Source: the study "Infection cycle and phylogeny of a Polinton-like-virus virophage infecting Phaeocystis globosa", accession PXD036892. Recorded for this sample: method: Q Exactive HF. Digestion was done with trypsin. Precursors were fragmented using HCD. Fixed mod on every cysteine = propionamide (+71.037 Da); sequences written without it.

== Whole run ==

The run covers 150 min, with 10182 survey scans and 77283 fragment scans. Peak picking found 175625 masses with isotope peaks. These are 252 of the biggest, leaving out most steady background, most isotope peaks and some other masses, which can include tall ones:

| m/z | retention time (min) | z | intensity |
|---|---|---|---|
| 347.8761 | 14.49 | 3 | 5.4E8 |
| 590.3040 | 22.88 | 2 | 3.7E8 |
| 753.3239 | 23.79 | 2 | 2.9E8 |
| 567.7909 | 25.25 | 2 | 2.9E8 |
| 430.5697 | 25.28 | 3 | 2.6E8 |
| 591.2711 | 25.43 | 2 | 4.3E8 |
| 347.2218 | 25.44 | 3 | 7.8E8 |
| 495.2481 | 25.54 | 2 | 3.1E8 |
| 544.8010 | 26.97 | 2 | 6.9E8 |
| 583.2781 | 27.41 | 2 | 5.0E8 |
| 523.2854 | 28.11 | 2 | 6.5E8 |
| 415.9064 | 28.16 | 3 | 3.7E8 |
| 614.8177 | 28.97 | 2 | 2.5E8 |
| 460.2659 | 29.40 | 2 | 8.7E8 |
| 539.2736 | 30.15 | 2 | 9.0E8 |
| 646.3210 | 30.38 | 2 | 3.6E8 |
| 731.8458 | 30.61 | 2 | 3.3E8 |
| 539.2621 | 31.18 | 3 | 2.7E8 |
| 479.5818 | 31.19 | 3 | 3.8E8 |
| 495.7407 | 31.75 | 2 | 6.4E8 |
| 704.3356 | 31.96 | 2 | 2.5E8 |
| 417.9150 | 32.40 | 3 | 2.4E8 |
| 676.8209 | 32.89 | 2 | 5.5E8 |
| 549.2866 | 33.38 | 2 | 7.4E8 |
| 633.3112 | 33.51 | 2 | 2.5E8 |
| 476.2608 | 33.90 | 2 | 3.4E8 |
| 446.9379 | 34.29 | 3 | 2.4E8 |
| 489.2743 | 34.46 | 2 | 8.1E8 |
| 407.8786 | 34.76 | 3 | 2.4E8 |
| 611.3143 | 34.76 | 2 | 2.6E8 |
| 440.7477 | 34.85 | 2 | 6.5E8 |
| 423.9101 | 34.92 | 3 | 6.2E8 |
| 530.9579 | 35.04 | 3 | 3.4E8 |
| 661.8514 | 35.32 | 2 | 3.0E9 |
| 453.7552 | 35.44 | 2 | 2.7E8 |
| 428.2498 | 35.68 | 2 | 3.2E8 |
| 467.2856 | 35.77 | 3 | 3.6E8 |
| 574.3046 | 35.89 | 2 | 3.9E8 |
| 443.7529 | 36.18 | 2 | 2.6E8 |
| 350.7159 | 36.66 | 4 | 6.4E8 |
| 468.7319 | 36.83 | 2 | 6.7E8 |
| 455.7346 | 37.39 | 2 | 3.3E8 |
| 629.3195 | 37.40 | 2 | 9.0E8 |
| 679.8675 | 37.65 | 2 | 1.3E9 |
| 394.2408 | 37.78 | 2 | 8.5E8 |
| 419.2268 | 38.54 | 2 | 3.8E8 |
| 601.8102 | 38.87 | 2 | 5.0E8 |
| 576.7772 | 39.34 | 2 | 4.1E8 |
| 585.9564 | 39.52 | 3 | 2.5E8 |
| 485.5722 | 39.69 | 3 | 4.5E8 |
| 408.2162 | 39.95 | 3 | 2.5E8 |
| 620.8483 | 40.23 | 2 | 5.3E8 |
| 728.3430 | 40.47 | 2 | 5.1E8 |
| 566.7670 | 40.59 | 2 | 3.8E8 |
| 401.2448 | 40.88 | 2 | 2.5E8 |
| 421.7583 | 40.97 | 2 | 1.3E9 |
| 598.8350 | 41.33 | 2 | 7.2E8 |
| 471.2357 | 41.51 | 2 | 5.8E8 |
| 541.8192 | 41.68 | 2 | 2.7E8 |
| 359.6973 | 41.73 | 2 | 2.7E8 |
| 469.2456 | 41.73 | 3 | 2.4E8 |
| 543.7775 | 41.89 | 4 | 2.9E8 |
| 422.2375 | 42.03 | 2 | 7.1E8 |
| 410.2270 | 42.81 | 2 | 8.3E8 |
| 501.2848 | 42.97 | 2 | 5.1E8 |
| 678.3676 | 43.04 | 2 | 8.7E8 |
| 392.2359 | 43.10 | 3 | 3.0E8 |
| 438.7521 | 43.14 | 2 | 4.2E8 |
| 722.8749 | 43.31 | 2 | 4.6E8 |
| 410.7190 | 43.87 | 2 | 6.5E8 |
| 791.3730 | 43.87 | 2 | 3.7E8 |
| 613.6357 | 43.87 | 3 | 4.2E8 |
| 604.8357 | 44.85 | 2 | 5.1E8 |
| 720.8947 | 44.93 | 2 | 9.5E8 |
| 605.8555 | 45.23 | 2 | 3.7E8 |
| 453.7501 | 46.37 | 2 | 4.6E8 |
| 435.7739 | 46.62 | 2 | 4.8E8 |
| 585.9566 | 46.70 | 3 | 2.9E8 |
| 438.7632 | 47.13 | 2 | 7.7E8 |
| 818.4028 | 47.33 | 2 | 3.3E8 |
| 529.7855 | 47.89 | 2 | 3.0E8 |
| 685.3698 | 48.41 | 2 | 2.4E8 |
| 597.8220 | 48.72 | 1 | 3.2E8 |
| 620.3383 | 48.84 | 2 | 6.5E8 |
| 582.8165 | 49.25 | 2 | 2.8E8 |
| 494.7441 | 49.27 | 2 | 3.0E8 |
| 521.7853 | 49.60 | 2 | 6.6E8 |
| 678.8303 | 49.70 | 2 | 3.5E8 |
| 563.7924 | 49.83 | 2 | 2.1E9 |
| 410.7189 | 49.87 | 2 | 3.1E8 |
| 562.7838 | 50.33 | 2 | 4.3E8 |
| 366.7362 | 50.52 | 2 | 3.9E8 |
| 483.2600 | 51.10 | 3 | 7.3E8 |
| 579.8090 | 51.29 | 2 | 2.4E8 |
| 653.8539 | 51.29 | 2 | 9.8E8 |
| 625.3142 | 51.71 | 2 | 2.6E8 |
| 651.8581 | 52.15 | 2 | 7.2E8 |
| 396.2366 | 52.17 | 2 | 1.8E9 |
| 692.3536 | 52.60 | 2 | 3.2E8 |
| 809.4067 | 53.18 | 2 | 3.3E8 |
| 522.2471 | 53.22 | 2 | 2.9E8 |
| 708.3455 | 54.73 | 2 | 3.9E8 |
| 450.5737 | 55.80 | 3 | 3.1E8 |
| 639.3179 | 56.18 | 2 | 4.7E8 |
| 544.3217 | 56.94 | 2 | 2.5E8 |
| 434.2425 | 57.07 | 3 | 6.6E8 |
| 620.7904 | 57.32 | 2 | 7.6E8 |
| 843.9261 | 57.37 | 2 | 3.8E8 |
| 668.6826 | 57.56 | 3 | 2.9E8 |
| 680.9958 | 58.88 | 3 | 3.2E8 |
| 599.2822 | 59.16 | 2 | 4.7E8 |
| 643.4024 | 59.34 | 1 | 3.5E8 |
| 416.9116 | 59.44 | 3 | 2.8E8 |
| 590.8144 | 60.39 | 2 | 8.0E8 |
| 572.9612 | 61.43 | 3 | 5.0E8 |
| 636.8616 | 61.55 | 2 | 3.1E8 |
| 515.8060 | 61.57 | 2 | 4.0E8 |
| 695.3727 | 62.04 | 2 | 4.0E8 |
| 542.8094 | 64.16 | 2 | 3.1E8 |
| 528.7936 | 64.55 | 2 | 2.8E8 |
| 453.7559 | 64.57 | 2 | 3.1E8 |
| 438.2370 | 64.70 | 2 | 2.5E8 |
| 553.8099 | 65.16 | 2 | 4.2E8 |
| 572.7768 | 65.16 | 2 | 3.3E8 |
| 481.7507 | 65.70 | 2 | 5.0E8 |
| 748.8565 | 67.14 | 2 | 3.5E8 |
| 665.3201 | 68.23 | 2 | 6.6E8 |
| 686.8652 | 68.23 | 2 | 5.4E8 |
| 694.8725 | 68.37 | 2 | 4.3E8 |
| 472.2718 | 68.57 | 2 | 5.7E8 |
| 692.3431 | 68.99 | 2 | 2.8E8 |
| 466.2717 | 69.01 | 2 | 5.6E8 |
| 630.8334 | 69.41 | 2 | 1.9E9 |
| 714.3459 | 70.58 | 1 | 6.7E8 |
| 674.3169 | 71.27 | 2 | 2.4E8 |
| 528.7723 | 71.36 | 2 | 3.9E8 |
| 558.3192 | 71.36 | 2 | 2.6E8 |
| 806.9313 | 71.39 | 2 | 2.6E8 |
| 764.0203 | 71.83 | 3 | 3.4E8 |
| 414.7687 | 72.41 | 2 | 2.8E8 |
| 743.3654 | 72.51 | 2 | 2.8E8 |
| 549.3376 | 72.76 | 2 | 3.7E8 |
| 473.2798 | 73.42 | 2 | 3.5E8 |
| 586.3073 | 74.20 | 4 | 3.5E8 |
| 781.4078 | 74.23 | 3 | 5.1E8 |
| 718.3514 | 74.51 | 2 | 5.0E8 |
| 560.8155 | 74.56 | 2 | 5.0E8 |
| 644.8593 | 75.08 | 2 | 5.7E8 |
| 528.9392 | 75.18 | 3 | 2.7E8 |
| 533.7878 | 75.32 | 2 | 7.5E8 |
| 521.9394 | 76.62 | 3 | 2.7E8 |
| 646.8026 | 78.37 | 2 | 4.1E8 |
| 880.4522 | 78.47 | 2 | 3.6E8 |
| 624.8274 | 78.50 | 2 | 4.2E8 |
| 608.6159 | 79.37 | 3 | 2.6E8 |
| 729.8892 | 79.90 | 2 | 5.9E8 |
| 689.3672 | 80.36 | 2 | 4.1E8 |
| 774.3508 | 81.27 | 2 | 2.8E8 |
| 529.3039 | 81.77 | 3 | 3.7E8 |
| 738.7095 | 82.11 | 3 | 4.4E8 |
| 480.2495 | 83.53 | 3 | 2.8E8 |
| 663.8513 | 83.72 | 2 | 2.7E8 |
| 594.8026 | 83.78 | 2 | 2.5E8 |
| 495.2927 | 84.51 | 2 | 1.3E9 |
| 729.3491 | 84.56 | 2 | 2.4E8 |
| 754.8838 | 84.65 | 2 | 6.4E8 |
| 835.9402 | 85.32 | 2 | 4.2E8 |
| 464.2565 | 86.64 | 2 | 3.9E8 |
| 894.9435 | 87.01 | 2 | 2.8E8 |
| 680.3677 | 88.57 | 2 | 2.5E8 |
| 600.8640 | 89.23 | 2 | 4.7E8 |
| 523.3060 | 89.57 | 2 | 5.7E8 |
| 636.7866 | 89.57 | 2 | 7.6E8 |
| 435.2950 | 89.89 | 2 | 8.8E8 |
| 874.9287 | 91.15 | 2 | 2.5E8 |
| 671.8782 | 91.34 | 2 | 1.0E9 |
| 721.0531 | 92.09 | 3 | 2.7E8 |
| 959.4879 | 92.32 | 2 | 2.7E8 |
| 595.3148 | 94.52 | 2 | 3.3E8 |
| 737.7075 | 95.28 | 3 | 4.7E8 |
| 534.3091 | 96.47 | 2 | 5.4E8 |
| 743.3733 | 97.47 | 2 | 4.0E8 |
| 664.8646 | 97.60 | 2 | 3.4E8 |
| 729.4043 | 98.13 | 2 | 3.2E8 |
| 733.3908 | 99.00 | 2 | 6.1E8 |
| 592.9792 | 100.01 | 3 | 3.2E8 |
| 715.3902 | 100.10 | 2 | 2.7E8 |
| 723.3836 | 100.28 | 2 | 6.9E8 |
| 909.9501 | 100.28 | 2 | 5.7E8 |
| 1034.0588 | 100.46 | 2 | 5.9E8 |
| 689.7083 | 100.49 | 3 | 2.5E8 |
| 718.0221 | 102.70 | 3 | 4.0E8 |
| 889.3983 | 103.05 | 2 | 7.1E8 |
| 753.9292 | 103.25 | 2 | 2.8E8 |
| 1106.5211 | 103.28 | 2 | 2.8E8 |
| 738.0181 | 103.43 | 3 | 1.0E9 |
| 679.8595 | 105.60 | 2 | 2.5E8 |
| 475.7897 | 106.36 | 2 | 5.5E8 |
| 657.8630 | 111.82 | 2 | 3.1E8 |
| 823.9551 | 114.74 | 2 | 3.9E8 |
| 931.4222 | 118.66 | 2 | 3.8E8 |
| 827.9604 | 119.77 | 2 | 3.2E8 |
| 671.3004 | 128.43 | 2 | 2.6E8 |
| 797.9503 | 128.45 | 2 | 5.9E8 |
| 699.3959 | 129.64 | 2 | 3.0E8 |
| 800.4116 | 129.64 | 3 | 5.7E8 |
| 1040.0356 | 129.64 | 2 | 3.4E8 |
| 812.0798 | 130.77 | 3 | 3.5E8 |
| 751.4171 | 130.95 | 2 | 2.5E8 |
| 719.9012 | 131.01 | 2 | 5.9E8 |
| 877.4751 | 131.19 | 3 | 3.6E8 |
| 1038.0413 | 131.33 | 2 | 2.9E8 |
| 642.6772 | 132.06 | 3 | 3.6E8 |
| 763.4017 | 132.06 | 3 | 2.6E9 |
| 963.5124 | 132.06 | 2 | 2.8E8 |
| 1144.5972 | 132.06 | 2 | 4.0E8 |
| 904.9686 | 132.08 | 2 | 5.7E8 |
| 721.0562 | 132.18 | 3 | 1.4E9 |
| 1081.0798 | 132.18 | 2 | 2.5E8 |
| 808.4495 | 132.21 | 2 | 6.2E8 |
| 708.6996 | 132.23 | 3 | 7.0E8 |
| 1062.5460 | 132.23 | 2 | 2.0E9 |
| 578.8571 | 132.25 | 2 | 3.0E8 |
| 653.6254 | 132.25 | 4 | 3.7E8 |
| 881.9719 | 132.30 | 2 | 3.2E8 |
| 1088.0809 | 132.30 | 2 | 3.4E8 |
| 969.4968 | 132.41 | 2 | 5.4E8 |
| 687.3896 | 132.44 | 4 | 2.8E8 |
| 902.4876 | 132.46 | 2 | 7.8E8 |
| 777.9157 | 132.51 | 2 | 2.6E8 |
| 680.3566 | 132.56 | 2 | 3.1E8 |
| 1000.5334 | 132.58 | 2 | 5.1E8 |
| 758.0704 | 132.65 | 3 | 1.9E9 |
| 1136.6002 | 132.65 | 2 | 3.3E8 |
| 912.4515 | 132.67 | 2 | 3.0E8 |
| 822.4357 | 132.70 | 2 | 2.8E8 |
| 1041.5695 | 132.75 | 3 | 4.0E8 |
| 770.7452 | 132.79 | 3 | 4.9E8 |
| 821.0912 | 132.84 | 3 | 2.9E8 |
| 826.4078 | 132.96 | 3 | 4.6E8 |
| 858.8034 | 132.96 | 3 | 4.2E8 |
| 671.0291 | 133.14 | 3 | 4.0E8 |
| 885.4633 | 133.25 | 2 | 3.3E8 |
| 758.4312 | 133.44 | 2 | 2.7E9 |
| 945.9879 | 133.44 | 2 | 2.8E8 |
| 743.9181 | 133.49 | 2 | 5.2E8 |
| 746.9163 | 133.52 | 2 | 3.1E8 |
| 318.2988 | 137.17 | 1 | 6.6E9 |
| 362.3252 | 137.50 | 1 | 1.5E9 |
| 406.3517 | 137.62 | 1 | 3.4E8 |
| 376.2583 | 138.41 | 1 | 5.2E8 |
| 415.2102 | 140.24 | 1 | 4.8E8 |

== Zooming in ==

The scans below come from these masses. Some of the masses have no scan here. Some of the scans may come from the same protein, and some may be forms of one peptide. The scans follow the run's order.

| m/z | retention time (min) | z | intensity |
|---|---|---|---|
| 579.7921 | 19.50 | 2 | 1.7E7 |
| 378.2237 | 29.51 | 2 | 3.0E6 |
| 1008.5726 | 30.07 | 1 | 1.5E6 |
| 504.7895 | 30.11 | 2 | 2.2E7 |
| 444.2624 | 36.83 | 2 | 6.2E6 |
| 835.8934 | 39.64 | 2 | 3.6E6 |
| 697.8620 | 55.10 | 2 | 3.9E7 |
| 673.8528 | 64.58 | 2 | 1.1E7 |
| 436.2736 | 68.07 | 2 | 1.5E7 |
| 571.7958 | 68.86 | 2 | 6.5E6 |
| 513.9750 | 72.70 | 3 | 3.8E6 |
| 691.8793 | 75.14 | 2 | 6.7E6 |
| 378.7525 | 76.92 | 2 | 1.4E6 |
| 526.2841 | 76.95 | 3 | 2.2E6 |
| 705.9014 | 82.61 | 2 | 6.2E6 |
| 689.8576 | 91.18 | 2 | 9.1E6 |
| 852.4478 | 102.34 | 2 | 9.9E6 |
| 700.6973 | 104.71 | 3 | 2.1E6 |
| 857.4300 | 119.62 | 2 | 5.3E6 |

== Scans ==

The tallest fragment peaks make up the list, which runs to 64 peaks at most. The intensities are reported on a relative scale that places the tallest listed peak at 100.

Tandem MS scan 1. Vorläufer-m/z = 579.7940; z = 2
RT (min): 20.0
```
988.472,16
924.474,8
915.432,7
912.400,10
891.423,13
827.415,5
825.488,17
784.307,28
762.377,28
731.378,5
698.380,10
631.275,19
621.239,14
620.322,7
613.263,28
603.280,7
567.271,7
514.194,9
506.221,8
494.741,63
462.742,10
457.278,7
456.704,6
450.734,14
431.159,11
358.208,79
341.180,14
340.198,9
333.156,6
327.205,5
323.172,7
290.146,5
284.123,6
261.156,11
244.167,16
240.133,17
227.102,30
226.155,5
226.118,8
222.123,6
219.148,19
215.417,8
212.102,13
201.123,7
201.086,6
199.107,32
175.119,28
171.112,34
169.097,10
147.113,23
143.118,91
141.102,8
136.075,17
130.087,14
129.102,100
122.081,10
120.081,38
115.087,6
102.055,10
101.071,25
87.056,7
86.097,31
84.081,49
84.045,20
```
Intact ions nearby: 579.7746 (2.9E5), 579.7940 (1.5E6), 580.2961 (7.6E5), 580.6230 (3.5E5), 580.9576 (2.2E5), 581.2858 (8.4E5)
Proposed sequence: AVPEGM[Oxidation]TVPNK, 99%
Source protein: Nicotinamide phosphoribosyltransferase (PANT1444_LOCUS10759, A0A7S0HLN1, Phaeocystis antarctica)
Fragment ions: 84.045 imm(E-H2O) | 84.081 imm(K-NH3) | 87.056 imm(N) | 102.055 imm(E) | 129.102 y1-H2O | 130.087 y1-NH3 | 143.118 a2 | 147.113 y1 | 171.112 b2 | 261.156 y2 | 284.123 int(PEG) | 340.198 y3-H2O | 341.180 y3-NH3 | 358.208 y3 | 431.159 int(PEGM[Oxidation]) | 457.278 y4 | 462.742 y9-CH4SO²⁺ | 494.741 y9²⁺ | 631.275 int(PEGM[Oxidation]TV) | 698.380 y7-CH4SO | 762.377 y7 | 891.423 y8 | 924.474 y9-CH4SO | 988.472 y9

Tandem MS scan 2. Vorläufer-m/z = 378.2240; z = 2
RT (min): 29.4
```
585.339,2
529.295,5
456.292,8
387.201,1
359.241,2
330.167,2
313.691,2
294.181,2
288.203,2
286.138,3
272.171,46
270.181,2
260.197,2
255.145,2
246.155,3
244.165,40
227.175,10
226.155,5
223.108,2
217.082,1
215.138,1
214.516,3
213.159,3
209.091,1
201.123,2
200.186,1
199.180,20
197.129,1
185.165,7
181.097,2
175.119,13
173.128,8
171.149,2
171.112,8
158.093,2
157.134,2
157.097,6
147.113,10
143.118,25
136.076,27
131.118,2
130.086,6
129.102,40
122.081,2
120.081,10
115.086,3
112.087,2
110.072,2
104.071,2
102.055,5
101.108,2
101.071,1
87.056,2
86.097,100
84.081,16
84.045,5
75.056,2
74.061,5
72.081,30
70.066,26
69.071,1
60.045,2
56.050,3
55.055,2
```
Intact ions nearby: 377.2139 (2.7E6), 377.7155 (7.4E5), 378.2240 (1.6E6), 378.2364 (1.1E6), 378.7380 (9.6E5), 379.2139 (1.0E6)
Proposed sequence: none found

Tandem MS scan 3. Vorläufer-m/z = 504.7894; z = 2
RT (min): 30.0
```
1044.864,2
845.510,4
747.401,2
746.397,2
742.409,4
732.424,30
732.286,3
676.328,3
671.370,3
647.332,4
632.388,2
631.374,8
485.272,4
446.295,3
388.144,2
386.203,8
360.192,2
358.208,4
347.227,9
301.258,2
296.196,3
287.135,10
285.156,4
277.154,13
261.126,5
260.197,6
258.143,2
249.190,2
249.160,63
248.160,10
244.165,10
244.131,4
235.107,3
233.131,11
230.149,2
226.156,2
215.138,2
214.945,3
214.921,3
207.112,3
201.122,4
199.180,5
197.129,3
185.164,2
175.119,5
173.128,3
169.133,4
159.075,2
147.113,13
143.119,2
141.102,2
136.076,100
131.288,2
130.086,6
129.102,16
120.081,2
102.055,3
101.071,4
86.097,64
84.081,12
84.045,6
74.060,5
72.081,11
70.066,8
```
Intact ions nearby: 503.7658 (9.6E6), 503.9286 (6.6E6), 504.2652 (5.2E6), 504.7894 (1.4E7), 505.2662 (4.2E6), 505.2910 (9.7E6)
Proposed sequence: YLTGQVVTK, 99%
Source protein: Nicotinamide phosphoribosyltransferase (PANT1444_LOCUS10759, A0A7S0HLN1, Phaeocystis antarctica)
Fragment ions: 72.081 imm(V) | 74.060 imm(T) | 84.045 imm(Q-NH3) | 84.081 imm(K-NH3) | 86.097 imm(L/I) | 101.071 imm(Q) | 129.102 y1-H2O | 130.086 y1-NH3 | 136.076 imm(Y) | 147.113 y1 | 159.075 int(TG) | 173.128 int(VT-CO) | 201.122 int(VT) | 215.138 y4-NH3²⁺ | 230.149 y2-H2O | 248.160 y2 | 249.160 a2 | 277.154 b2 | 285.156 int(GQV) | 287.135 int(TGQ) | 347.227 y3 | 358.208 y7-NH3²⁺ | 360.192 b3-H2O | 386.203 int(TGQV) | 446.295 y4 | 631.374 y6 | 732.424 y7 | 845.510 y8

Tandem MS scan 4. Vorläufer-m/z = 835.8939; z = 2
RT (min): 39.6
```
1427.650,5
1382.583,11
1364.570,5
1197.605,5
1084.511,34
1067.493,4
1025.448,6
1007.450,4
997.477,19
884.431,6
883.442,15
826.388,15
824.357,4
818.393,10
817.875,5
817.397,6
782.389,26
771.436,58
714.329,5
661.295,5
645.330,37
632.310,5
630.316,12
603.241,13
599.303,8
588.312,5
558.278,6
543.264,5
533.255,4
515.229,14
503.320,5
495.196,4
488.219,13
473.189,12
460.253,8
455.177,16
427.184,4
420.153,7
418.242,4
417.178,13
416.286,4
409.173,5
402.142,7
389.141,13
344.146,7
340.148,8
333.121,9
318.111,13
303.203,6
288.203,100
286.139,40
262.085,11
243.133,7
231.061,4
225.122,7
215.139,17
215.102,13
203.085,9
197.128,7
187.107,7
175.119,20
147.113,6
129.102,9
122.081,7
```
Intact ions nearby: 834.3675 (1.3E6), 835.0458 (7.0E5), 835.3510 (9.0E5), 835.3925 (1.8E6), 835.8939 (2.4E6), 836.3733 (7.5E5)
Proposed sequence: ELDDLSNTHGQGDLR picked at isotope +1, 99%
Source protein: Nitrite/Sulfite reductase ferredoxin-like domain-containing protein (PANT1444_LOCUS19242, A0A7S0NE05, Phaeocystis antarctica)
Fragment ions: 175.119 y1 | 215.139 a2 | 225.122 b2-H2O | 231.061 int(DD) | 243.133 b2 | 286.139 int(GDL) | 288.203 y2 | 340.148 b3-H2O | 344.146 int(LDD) | 455.177 b4-H2O | 460.253 y4 | 473.189 b4 | 588.312 y5 | 599.303 y11²⁺ | 645.330 y6 | 714.329 y13²⁺ | 782.389 y7 | 826.388 precursor-H2O²⁺ | 883.442 y8 | 997.477 y9 | 1007.450 b9-H2O | 1025.448 b9 | 1067.493 y10-NH3 | 1084.511 y10 | 1197.605 y11 | 1364.570 b13-H2O | 1382.583 b13 | 1427.650 y13

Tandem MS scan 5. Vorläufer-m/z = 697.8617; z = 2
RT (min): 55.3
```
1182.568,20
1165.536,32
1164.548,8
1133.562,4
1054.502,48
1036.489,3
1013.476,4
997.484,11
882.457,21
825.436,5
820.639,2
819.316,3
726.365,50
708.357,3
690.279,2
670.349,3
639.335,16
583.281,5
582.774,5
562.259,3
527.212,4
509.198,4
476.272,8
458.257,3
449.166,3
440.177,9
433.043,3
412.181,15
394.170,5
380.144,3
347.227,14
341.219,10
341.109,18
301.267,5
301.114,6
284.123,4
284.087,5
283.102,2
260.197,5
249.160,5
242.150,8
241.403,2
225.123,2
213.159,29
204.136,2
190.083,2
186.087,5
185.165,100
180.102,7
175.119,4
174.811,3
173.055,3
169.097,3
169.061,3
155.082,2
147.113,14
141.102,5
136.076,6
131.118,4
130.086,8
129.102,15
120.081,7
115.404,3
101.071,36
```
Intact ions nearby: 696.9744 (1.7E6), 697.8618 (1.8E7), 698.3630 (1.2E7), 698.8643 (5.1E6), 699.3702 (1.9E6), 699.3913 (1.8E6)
Proposed sequence: VIQGDGVSYESLK, 99%
Source protein: Nicotinamide phosphoribosyltransferase (PANT1444_LOCUS10759, A0A7S0HLN1, Phaeocystis antarctica)
Fragment ions: 101.071 imm(Q) | 129.102 y1-H2O | 130.086 y1-NH3 | 136.076 imm(Y) | 147.113 y1 | 173.055 int(GD) | 185.165 a2 | 186.087 int(QG) | 213.159 b2 | 242.150 int(IQ) | 260.197 y2 | 301.114 int(QGD) | 341.219 b3 | 347.227 y3 | 380.144 int(SYE) | 458.257 y4-H2O | 476.272 y4 | 582.774 y11-H2O²⁺ | 583.281 y11-H2O²⁺+i | 639.335 y5 | 708.357 y6-H2O | 726.365 y6 | 825.436 y7 | 882.457 y8 | 997.484 y9 | 1036.489 y10-H2O | 1054.502 y10 | 1164.548 y11-H2O | 1165.536 y11-NH3 | 1182.568 y11

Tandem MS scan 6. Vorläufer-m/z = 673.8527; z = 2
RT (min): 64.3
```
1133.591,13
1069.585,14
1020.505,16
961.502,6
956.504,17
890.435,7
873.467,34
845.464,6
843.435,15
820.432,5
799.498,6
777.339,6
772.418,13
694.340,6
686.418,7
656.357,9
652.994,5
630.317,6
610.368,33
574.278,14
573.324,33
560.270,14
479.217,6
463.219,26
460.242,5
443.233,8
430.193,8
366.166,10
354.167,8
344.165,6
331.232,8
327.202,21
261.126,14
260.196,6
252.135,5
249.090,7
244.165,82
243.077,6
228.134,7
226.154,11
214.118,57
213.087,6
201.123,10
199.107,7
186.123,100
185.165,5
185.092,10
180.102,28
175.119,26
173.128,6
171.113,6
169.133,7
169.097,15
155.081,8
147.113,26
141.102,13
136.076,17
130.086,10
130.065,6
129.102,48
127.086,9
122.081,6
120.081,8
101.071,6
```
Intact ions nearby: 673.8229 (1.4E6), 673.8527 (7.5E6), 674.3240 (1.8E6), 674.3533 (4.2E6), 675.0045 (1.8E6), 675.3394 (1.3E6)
Proposed sequence: NVLM[Oxidation]TVVNTDPK, 99%
Source protein: Nicotinamide phosphoribosyltransferase (PANT1444_LOCUS10759, A0A7S0HLN1, Phaeocystis antarctica)
Fragment ions: 129.102 y1-H2O | 130.086 y1-NH3 | 147.113 y1 | 173.128 int(TV-CO) | 185.092 int(DP-CO) | 186.123 a2 | 201.123 int(TV) | 213.087 int(DP) | 214.118 b2 | 226.154 y2-H2O | 244.165 y2 | 249.090 int(M[Oxidation]T) | 261.126 int(LM[Oxidation]) | 327.202 b3 | 430.193 int(VNTD) | 460.242 y4 | 574.278 y5 | 772.418 y7 | 873.467 y8 | 956.504 y9-CH4SO | 1020.505 y9 | 1069.585 y10-CH4SO | 1133.591 y10

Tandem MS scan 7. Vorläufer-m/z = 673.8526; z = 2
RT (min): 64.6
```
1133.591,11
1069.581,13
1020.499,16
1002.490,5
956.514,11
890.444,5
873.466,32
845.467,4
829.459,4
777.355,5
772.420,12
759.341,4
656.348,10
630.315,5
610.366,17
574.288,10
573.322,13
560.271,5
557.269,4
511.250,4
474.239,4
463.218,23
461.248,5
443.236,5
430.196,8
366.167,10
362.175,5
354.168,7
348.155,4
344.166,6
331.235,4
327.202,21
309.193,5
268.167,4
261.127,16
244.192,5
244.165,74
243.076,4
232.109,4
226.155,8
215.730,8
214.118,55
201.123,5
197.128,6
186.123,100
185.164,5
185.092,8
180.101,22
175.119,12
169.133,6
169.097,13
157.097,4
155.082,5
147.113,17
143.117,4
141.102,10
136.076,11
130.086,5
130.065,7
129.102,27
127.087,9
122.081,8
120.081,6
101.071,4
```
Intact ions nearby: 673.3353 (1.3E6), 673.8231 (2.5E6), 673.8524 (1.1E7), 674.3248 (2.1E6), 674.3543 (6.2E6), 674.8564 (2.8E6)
Same precursor as scan 6 and at about the same time. Shared peaks include that scan's b3, y1, y2, y5, y7, y8, y9 and y10.
Proposed sequence: NVLM[Oxidation]TVVNTDPK, 99%
Source protein: Nicotinamide phosphoribosyltransferase (PANT1444_LOCUS10759, A0A7S0HLN1, Phaeocystis antarctica)
Fragment ions: 129.102 y1-H2O | 130.086 y1-NH3 | 147.113 y1 | 186.123 a2 | 201.123 int(TV) | 214.118 b2 | 226.155 y2-H2O | 244.165 y2 | 261.127 int(LM[Oxidation]) | 309.193 b3-H2O | 327.202 b3 | 344.166 int(LM[Oxidation]T-H2O) | 362.175 int(LM[Oxidation]T) | 430.196 int(VNTD) | 474.239 b4 | 557.269 b5-H2O | 574.288 y5 | 656.348 b6-H2O | 772.420 y7 | 873.466 y8 | 1002.490 y9-H2O | 1020.499 y9 | 1069.581 y10-CH4SO | 1133.591 y10

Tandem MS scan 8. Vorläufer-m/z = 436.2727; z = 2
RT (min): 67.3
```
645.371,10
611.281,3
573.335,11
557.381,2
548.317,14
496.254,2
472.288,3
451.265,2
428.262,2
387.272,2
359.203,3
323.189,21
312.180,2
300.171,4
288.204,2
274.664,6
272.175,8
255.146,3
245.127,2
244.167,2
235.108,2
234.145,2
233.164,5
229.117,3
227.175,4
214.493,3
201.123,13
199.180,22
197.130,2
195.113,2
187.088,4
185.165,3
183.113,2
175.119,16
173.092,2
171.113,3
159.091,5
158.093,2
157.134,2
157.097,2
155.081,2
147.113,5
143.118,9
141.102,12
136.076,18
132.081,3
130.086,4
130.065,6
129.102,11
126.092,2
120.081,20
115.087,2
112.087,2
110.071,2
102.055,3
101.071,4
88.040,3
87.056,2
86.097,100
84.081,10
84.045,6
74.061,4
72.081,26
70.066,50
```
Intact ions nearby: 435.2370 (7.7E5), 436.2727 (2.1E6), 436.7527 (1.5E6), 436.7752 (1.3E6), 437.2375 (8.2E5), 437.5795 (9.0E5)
Proposed sequence: LLPPYIR, 95%
Source protein: Nicotinamide phosphoribosyltransferase (PANT1444_LOCUS10759, A0A7S0HLN1, Phaeocystis antarctica)
Fragment ions: 70.066 imm(P) | 86.097 imm(L/I) | 112.087 imm(R-NH3) | 136.076 imm(Y) | 158.093 y1-NH3 | 175.119 y1 | 195.113 int(PP) | 199.180 a2 | 227.175 b2 | 274.664 y4²⁺ | 288.204 y2 | 323.189 y5²⁺ | 451.265 y3 | 548.317 y4 | 645.371 y5

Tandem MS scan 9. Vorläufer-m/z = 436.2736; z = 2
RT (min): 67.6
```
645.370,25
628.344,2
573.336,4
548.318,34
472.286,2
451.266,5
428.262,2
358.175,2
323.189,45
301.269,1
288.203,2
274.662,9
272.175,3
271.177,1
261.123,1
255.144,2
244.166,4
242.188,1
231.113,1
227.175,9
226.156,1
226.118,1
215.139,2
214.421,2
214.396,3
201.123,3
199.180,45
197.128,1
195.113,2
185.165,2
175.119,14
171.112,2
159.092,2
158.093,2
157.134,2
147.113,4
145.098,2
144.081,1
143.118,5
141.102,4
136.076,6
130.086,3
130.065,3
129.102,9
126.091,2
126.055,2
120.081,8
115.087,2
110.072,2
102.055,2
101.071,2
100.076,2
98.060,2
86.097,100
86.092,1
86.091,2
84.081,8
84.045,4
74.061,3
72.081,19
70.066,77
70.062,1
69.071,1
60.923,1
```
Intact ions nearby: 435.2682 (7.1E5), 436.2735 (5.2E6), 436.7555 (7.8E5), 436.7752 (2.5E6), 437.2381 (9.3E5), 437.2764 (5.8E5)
Same precursor as scan 8 and at about the same time. Shared peaks include scan 8's b2, y1, y2, y3, y4, y4²⁺, y5 and y5²⁺.
Proposed sequence: LLPPYIR, 95%
Source protein: Nicotinamide phosphoribosyltransferase (PANT1444_LOCUS10759, A0A7S0HLN1, Phaeocystis antarctica)
Fragment ions: 70.066 imm(P) | 86.097 imm(L/I) | 136.076 imm(Y) | 158.093 y1-NH3 | 175.119 y1 | 195.113 int(PP) | 199.180 a2 | 227.175 b2 | 261.123 int(PY) | 271.177 y2-NH3 | 274.662 y4²⁺ | 288.203 y2 | 323.189 y5²⁺ | 358.175 int(PPY) | 451.266 y3 | 548.318 y4 | 628.344 y5-NH3 | 645.370 y5

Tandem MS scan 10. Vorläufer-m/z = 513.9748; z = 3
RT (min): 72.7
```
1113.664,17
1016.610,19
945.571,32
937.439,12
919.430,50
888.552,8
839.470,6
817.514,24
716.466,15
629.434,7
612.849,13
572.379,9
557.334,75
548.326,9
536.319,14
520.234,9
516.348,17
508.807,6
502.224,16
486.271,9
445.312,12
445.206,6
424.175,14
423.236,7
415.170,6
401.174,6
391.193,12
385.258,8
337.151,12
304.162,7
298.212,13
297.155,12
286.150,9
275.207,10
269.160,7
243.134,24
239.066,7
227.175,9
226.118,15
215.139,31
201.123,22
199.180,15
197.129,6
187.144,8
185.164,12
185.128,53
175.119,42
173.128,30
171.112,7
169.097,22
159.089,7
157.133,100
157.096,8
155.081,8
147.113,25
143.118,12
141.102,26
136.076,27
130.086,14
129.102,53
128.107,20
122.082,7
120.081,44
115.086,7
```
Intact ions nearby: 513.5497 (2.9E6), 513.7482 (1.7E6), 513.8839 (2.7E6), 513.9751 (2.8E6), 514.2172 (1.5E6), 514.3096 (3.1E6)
Proposed sequence: ALLEPAGATSIAGLKK, 99%
Source protein: Tryptophan synthase beta chain-like PALP domain-containing protein (PANT1444_LOCUS5613, A0A7S0E966, Phaeocystis antarctica)
Fragment ions: 129.102 y1-H2O | 130.086 y1-NH3 | 147.113 y1 | 157.133 a2 | 185.128 b2 | 226.118 int(PAG) | 275.207 y2 | 297.155 int(PAGA) | 298.212 b3 | 445.312 y4 | 508.807 y11²⁺ | 516.348 y5 | 548.326 y12-H2O²⁺ | 557.334 y12²⁺ | 612.849 y13-H2O²⁺ | 629.434 y6 | 716.466 y7 | 817.514 y8 | 888.552 y9 | 945.571 y10 | 1016.610 y11 | 1113.664 y12

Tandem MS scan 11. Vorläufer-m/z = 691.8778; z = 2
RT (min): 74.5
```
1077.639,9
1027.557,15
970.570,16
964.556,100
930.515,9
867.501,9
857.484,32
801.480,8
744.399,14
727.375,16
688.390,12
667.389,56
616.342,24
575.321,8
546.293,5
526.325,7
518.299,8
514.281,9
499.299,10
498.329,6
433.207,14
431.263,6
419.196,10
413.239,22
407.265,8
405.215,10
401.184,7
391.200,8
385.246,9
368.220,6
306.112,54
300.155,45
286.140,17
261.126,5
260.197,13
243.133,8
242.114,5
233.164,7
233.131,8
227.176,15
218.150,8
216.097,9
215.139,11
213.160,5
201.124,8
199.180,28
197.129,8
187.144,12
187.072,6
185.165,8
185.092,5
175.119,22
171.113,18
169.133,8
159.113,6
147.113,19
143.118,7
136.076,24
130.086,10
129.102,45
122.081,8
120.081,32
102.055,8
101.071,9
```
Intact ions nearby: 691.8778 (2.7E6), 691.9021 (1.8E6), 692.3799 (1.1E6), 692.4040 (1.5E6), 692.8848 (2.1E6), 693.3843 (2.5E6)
Proposed sequence: TGM[Oxidation]LPSLPAPVQR, 99%
Source protein: RRM domain-containing protein (PANT1444_LOCUS13246, A0A7S0EUZ8, Phaeocystis antarctica)
Fragment ions: 101.071 imm(Q) | 175.119 y1 | 242.114 b3-CH4SO | 306.112 b3 | 391.200 a4 | 401.184 b4-H2O | 419.196 b4 | 499.299 y4 | 667.389 y6 | 867.501 y8 | 964.556 y9 | 1077.639 y10

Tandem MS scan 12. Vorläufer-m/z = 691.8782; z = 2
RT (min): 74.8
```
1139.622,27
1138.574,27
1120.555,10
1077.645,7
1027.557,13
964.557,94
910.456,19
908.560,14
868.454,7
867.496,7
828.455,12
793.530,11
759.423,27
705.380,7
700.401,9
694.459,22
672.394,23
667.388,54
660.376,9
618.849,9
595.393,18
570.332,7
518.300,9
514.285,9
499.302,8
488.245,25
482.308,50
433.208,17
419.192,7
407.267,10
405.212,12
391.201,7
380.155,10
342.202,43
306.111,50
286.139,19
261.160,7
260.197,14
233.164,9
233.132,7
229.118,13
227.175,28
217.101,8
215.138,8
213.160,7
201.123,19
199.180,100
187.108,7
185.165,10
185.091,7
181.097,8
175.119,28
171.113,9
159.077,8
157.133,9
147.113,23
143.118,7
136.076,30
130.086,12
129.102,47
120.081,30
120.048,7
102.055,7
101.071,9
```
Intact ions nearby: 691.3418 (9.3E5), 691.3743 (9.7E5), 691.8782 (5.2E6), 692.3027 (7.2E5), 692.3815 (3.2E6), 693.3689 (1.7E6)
The same precursor as scan 11 and at about the same time. The peaks in common include that scan's b3, b4, y1, y4, y6, y8, y9 and y10.
Proposed sequence: TGM[Oxidation]LPSLPAPVQR, 99%
Source protein: RRM domain-containing protein (PANT1444_LOCUS13246, A0A7S0EUZ8, Phaeocystis antarctica)
Fragment ions: 101.071 imm(Q) | 159.077 b2 | 175.119 y1 | 306.111 b3 | 391.201 a4 | 419.192 b4 | 499.302 y4 | 570.332 y5 | 667.388 y6 | 867.496 y8 | 964.557 y9 | 1077.645 y10

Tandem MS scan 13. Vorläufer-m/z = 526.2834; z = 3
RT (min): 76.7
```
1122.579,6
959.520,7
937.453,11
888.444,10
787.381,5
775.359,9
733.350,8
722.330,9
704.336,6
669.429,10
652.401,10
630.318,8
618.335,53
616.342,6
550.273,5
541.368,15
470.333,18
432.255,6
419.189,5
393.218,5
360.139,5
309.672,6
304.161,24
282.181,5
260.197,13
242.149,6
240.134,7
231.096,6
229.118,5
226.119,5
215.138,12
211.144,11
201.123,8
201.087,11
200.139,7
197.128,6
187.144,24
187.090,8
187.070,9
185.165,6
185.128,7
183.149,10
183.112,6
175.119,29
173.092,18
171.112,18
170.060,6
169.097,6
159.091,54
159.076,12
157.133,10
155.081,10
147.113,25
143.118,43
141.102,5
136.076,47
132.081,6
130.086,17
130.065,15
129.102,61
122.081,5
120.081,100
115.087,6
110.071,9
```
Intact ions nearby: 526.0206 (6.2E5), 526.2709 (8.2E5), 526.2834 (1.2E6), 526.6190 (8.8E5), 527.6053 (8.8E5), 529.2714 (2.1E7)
Proposed sequence: AKTEEYWQAPLIK, 99%
Source protein: Nitrite/Sulfite reductase ferredoxin-like domain-containing protein (PANT1444_LOCUS19242, A0A7S0NE05, Phaeocystis antarctica)
Fragment ions: 129.102 y1-H2O | 130.086 y1-NH3 | 136.076 imm(Y) | 147.113 y1 | 159.091 imm(W) | 183.112 b2-NH3 | 187.144 y3²⁺ | 200.139 b2 | 260.197 y2 | 282.181 int(APL) | 360.139 int(TEE) | 470.333 y4 | 541.368 y5 | 630.318 y10-NH3²⁺ | 652.401 y6-NH3 | 669.429 y6 | 722.330 b6

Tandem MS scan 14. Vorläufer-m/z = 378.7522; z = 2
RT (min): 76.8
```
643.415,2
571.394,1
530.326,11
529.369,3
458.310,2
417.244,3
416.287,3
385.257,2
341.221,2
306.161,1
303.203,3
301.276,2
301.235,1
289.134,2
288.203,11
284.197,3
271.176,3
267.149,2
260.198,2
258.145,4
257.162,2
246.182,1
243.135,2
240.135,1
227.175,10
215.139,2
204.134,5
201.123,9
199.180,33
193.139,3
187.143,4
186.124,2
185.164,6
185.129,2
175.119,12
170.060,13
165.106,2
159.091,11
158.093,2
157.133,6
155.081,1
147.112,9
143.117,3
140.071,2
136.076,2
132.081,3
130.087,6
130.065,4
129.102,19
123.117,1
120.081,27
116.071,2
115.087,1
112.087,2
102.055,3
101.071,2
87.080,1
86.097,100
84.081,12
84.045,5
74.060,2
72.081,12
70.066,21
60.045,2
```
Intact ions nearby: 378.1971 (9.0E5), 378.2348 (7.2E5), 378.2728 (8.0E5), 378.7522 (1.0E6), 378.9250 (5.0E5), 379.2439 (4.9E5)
Proposed sequence: LLNLVGK, 99%
Source protein: Uncharacterized protein (PANT1444_LOCUS8013, A0A7S0EFP0, Phaeocystis antarctica)
Fragment ions: 72.081 imm(V) | 84.081 imm(K-NH3) | 86.097 imm(L/I) | 129.102 y1-H2O | 130.087 y1-NH3 | 147.112 y1 | 186.124 y2-H2O | 199.180 a2 | 204.134 y2 | 227.175 b2 | 303.203 y3 | 341.221 b3 | 416.287 y4 | 530.326 y5 | 643.415 y6

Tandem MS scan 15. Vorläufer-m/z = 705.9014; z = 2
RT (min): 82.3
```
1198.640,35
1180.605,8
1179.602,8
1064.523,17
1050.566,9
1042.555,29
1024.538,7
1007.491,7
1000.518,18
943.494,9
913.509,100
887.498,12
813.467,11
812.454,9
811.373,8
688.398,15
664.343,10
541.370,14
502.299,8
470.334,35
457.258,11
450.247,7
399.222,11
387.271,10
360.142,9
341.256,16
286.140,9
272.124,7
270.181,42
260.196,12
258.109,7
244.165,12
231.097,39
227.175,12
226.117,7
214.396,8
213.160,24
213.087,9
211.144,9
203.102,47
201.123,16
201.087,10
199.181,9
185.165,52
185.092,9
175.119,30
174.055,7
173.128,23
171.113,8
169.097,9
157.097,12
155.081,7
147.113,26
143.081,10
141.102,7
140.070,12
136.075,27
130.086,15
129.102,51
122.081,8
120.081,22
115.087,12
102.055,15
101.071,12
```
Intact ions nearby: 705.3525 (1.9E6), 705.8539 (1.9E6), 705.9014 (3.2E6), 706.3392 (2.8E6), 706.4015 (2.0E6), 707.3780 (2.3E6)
Proposed sequence: VIGVEPQSVDVLR, 99%
Source protein: Tryptophan synthase beta chain-like PALP domain-containing protein (PANT1444_LOCUS5613, A0A7S0E966, Phaeocystis antarctica)
Fragment ions: 101.071 imm(Q) | 102.055 imm(E) | 175.119 y1 | 185.165 a2 | 213.160 b2 | 270.181 b3 | 286.140 int(GVE) | 387.271 y3 | 399.222 int(IGVE) | 457.258 y8²⁺ | 502.299 y4 | 688.398 y6 | 913.509 y8 | 1024.538 b10 | 1042.555 y9 | 1198.640 y11

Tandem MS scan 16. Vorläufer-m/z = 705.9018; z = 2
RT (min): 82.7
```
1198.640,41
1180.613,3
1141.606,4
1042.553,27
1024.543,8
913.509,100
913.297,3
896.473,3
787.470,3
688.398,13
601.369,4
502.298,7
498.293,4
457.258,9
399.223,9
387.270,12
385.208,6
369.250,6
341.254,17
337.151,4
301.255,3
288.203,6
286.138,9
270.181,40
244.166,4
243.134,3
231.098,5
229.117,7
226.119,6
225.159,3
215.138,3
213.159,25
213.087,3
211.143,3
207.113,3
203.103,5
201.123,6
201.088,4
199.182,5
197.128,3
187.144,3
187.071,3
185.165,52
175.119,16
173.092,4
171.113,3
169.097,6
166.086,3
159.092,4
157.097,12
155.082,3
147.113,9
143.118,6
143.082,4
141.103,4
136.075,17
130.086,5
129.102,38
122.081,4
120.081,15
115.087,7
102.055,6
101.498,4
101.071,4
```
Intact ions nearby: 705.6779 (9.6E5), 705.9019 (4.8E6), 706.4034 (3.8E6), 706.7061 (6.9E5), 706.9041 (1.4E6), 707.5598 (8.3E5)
The same precursor as scan 15 and at about the same time. Recurring here: scan 15's y1, y3, y4, y6, y8, y8²⁺, y9 and y11.
Proposed sequence: VIGVEPQSVDVLR, 99%
Source protein: Tryptophan synthase beta chain-like PALP domain-containing protein (PANT1444_LOCUS5613, A0A7S0E966, Phaeocystis antarctica)
Fragment ions: 101.071 imm(Q) | 102.055 imm(E) | 129.102 int(GV-CO) | 143.118 int(IG-CO) | 157.097 int(GV) | 171.113 int(IG) | 175.119 y1 | 185.165 a2 | 201.123 int(VE-CO) | 213.159 b2 | 226.119 int(PQ) | 229.117 int(VE) | 270.181 b3 | 286.138 int(GVE) | 288.203 y2 | 341.254 a4 | 369.250 b4 | 387.270 y3 | 399.223 int(IGVE) | 457.258 y8²⁺ | 498.293 b5 | 502.298 y4 | 601.369 y5 | 688.398 y6 | 913.509 y8 | 1042.553 y9 | 1198.640 y11

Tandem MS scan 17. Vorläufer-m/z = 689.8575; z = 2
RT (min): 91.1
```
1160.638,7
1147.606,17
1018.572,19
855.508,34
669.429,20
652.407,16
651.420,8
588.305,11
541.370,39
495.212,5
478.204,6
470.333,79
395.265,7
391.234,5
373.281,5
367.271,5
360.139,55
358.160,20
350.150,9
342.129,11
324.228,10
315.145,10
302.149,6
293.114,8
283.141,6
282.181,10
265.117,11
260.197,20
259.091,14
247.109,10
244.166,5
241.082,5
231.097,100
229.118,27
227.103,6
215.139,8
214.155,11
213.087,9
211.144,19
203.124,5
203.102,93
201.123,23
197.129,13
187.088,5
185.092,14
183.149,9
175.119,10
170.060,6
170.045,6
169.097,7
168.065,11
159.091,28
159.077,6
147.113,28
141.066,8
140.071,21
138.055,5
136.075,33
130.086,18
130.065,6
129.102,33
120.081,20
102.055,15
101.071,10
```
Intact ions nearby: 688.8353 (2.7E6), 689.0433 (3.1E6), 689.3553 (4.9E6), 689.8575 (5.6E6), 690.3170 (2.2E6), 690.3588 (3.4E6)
Proposed sequence: TEEYWQAPLIK picked at isotope +1, 99%
Source protein: Nitrite/Sulfite reductase ferredoxin-like domain-containing protein (PANT1444_LOCUS19242, A0A7S0NE05, Phaeocystis antarctica)
Fragment ions: 101.071 imm(Q) | 102.055 imm(E) | 129.102 y1-H2O | 130.086 y1-NH3 | 136.075 imm(Y) | 147.113 y1 | 159.091 imm(W) | 169.097 int(AP) | 183.149 int(PL-CO) | 203.102 a2 | 211.144 int(PL) | 213.087 b2-H2O | 231.097 b2 | 241.082 int(EE-H2O) | 259.091 int(EE) | 260.197 y2 | 265.117 int(EY-CO) | 282.181 int(APL) | 293.114 int(EY) | 315.145 int(WQ) | 324.228 int(PLI) | 342.129 b3-H2O | 350.150 int(YW) | 360.139 b3 | 373.281 y3 | 395.265 int(APLI) | 470.333 y4 | 541.370 y5 | 652.407 y6-NH3 | 669.429 y6 | 855.508 y7 | 1018.572 y8 | 1147.606 y9

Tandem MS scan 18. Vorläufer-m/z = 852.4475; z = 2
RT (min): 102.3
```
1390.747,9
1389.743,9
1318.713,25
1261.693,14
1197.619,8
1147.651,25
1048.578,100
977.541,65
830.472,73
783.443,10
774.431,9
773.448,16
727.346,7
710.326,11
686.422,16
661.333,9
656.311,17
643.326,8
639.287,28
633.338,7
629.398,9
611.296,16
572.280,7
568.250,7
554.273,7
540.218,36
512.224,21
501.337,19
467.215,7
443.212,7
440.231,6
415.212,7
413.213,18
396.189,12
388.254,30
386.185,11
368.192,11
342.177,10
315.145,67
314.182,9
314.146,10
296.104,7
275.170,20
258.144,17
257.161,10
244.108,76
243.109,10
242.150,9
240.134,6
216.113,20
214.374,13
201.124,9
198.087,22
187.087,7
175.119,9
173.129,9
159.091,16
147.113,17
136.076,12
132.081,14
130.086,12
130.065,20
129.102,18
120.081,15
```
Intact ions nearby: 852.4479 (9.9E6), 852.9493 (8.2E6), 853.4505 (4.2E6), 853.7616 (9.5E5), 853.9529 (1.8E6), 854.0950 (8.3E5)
Proposed sequence: GWAAGNVAFGSGGALLQK, 99%
Source protein: Nicotinamide phosphoribosyltransferase (PANT1444_LOCUS10759, A0A7S0HLN1, Phaeocystis antarctica)
Fragment ions: 120.081 imm(F) | 129.102 y1-H2O | 130.086 y1-NH3 | 147.113 y1 | 159.091 imm(W) | 216.113 a2 | 242.150 int(LQ) | 243.109 int(AGN) | 244.108 b2 | 257.161 y2-H2O | 258.144 y2-NH3 | 275.170 y2 | 314.146 int(AAGN) | 315.145 b3 | 342.177 int(AGNV) | 386.185 b4 | 388.254 y3 | 443.212 b5 | 501.337 y4 | 540.218 b6-NH3 | 629.398 y6 | 639.287 b7-NH3 | 656.311 b7 | 686.422 y7 | 710.326 b8-NH3 | 727.346 b8 | 773.448 y8 | 830.472 y9 | 977.541 y10 | 1048.578 y11 | 1147.651 y12 | 1261.693 y13 | 1318.713 y14 | 1389.743 y15 | 1390.747 y15+i

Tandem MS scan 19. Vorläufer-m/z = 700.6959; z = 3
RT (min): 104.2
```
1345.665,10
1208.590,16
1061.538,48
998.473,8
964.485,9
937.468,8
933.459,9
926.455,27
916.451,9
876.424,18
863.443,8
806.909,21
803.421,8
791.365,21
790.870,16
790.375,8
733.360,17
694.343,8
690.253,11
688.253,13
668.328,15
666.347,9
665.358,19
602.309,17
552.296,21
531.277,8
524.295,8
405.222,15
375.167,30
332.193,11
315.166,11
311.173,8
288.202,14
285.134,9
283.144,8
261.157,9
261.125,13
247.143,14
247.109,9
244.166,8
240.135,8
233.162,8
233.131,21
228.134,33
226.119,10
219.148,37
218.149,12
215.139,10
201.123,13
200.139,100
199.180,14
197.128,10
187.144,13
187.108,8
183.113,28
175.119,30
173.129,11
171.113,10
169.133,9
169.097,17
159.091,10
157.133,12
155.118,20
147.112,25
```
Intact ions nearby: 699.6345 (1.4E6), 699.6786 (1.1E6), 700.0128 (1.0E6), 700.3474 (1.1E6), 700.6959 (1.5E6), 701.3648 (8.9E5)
Proposed sequence: NIM[Oxidation]LPAVHFPNNAAYVNAK, 99%
Source protein: Nitrite/Sulfite reductase ferredoxin-like domain-containing protein (PANT1444_LOCUS19242, A0A7S0NE05, Phaeocystis antarctica)
Fragment ions: 147.112 y1 | 200.139 a2 | 201.123 y2-NH3 | 218.149 y2 | 228.134 b2 | 311.173 b3-CH4SO | 315.166 y3-NH3 | 332.193 y3 | 375.167 b3 | 405.222 int(PAVH) | 531.277 y10²⁺ | 665.358 y6 | 806.909 y15²⁺ | 863.443 y16²⁺ | 876.424 b16-NH3²⁺ | 933.459 b17-NH3²⁺ | 964.485 y9 | 1061.538 y10 | 1208.590 y11 | 1345.665 y12

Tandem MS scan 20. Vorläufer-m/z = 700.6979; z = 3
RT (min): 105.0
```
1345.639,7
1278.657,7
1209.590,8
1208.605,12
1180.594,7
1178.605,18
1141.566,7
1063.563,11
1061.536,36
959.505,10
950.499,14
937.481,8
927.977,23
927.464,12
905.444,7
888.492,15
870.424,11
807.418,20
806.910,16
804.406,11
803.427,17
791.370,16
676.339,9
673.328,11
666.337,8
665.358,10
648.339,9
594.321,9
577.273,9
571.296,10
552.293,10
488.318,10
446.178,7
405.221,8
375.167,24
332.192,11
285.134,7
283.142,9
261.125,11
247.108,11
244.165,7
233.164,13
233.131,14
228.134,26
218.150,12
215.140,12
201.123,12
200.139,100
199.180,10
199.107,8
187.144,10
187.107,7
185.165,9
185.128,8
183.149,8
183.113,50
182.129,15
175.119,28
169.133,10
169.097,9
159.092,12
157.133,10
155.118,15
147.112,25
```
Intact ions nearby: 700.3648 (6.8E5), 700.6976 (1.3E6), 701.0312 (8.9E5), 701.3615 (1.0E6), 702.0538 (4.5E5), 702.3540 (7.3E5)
The same precursor as scan 19. The peaks in common include that scan's y1, y2, y3, y6, y10, y11, y12 and y15²⁺.
Proposed sequence: NIM[Oxidation]LPAVHFPNNAAYVNAK, 99%
Source protein: Nitrite/Sulfite reductase ferredoxin-like domain-containing protein (PANT1444_LOCUS19242, A0A7S0NE05, Phaeocystis antarctica)
Fragment ions: 147.112 y1 | 200.139 a2 | 201.123 y2-NH3 | 218.150 y2 | 228.134 b2 | 332.192 y3 | 375.167 b3 | 405.221 int(PAVH) | 552.293 int(PAVHF) | 594.321 y5 | 648.339 y6-NH3 | 665.358 y6 | 673.328 y12²⁺ | 806.910 y15²⁺ | 807.418 y15²⁺+i | 1061.536 y10 | 1208.605 y11 | 1345.639 y12

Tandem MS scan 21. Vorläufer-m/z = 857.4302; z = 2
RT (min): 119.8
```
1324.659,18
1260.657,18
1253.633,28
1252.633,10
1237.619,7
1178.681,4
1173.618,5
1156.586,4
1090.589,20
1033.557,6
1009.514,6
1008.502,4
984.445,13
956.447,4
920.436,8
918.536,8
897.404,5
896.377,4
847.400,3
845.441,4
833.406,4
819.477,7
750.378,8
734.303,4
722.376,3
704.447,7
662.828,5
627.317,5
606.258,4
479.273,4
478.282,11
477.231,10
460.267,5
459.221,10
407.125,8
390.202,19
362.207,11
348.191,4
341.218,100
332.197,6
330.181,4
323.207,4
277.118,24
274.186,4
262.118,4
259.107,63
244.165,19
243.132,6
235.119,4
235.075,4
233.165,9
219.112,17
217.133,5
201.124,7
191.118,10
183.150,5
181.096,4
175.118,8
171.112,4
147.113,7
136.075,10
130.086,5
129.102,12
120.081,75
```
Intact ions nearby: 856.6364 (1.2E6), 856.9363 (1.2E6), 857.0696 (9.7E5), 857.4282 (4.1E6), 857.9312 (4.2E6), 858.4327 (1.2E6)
Proposed sequence: AFLEPFYN[Deamidated]TVQEVR, 30%; else AFLEPFYNTVQ[Deamidated]EVR, 10%
The site of the modification is ambiguous.
Source protein: RRM domain-containing protein (PANT1444_LOCUS13246, A0A7S0EUZ8, Phaeocystis antarctica), if the peptide is right
Fragment ions, taking the likeliest candidate: 120.081 imm(F) | 136.075 imm(Y) | 175.118 y1 | 191.118 a2 | 219.112 b2 | 274.186 y2 | 332.197 b3 | 390.202 int(FLE) | 627.317 y10²⁺ | 1009.514 y8 | 1156.586 y9 | 1253.633 y10

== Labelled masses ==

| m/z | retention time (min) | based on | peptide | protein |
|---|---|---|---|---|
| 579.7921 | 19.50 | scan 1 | AVPEGM[Oxidation]TVPNK | Nicotinamide phosphoribosyltransferase (A0A7S0HLN1) |
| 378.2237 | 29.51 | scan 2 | unknown | - |
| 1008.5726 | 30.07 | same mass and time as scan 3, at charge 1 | YLTGQVVTK | Nicotinamide phosphoribosyltransferase (A0A7S0HLN1) |
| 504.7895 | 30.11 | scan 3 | YLTGQVVTK | Nicotinamide phosphoribosyltransferase (A0A7S0HLN1) |
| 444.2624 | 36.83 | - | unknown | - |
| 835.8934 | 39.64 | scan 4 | ELDDLSNTHGQGDLR picked at isotope +1 | Nitrite/Sulfite reductase ferredoxin-like domain-containing protein (A0A7S0NE05) |
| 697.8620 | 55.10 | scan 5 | VIQGDGVSYESLK | Nicotinamide phosphoribosyltransferase (A0A7S0HLN1) |
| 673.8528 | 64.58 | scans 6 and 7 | NVLM[Oxidation]TVVNTDPK | Nicotinamide phosphoribosyltransferase (A0A7S0HLN1) |
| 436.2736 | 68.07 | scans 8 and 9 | LLPPYIR | Nicotinamide phosphoribosyltransferase (A0A7S0HLN1) |
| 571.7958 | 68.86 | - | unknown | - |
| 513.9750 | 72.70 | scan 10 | ALLEPAGATSIAGLKK | Tryptophan synthase beta chain-like PALP domain-containing protein (A0A7S0E966) |
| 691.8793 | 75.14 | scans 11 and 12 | TGM[Oxidation]LPSLPAPVQR | RRM domain-containing protein (A0A7S0EUZ8) |
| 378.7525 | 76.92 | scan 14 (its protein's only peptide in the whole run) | LLNLVGK | Uncharacterized protein (A0A7S0EFP0) (rests on one peptide) |
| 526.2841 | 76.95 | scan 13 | AKTEEYWQAPLIK | Nitrite/Sulfite reductase ferredoxin-like domain-containing protein (A0A7S0NE05) |
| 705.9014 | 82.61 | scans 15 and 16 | VIGVEPQSVDVLR | Tryptophan synthase beta chain-like PALP domain-containing protein (A0A7S0E966) |
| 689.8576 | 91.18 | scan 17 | TEEYWQAPLIK picked at isotope +1 | Nitrite/Sulfite reductase ferredoxin-like domain-containing protein (A0A7S0NE05) |
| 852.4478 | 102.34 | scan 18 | GWAAGNVAFGSGGALLQK | Nicotinamide phosphoribosyltransferase (A0A7S0HLN1) |
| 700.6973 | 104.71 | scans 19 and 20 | NIM[Oxidation]LPAVHFPNNAAYVNAK | Nitrite/Sulfite reductase ferredoxin-like domain-containing protein (A0A7S0NE05) |
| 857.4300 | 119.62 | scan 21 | AFLEPFYN[Deamidated]TVQEVR (only a guess) | RRM domain-containing protein (A0A7S0EUZ8), if the peptide is right |

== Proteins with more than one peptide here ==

- Scans 1, 3, 5, 6, 7, 8, 9 and 18: 6 peptides of Nicotinamide phosphoribosyltransferase (PANT1444_LOCUS10759, A0A7S0HLN1, Phaeocystis antarctica). These scans cover residues 75-83, 127-149, 353-372 and 382-399 of its 502 residues.
- Scans 4, 13, 17, 19 and 20: 4 peptides of Nitrite/Sulfite reductase ferredoxin-like domain-containing protein (PANT1444_LOCUS19242, A0A7S0NE05, Phaeocystis antarctica). These scans cover residues 152-166, 207-225 and 252-264 of its 293 residues.
- Scans 10, 15 and 16: 2 peptides of Tryptophan synthase beta chain-like PALP domain-containing protein (PANT1444_LOCUS5613, A0A7S0E966, Phaeocystis antarctica). These scans cover residues 73-85 and 145-160 of its 219 residues.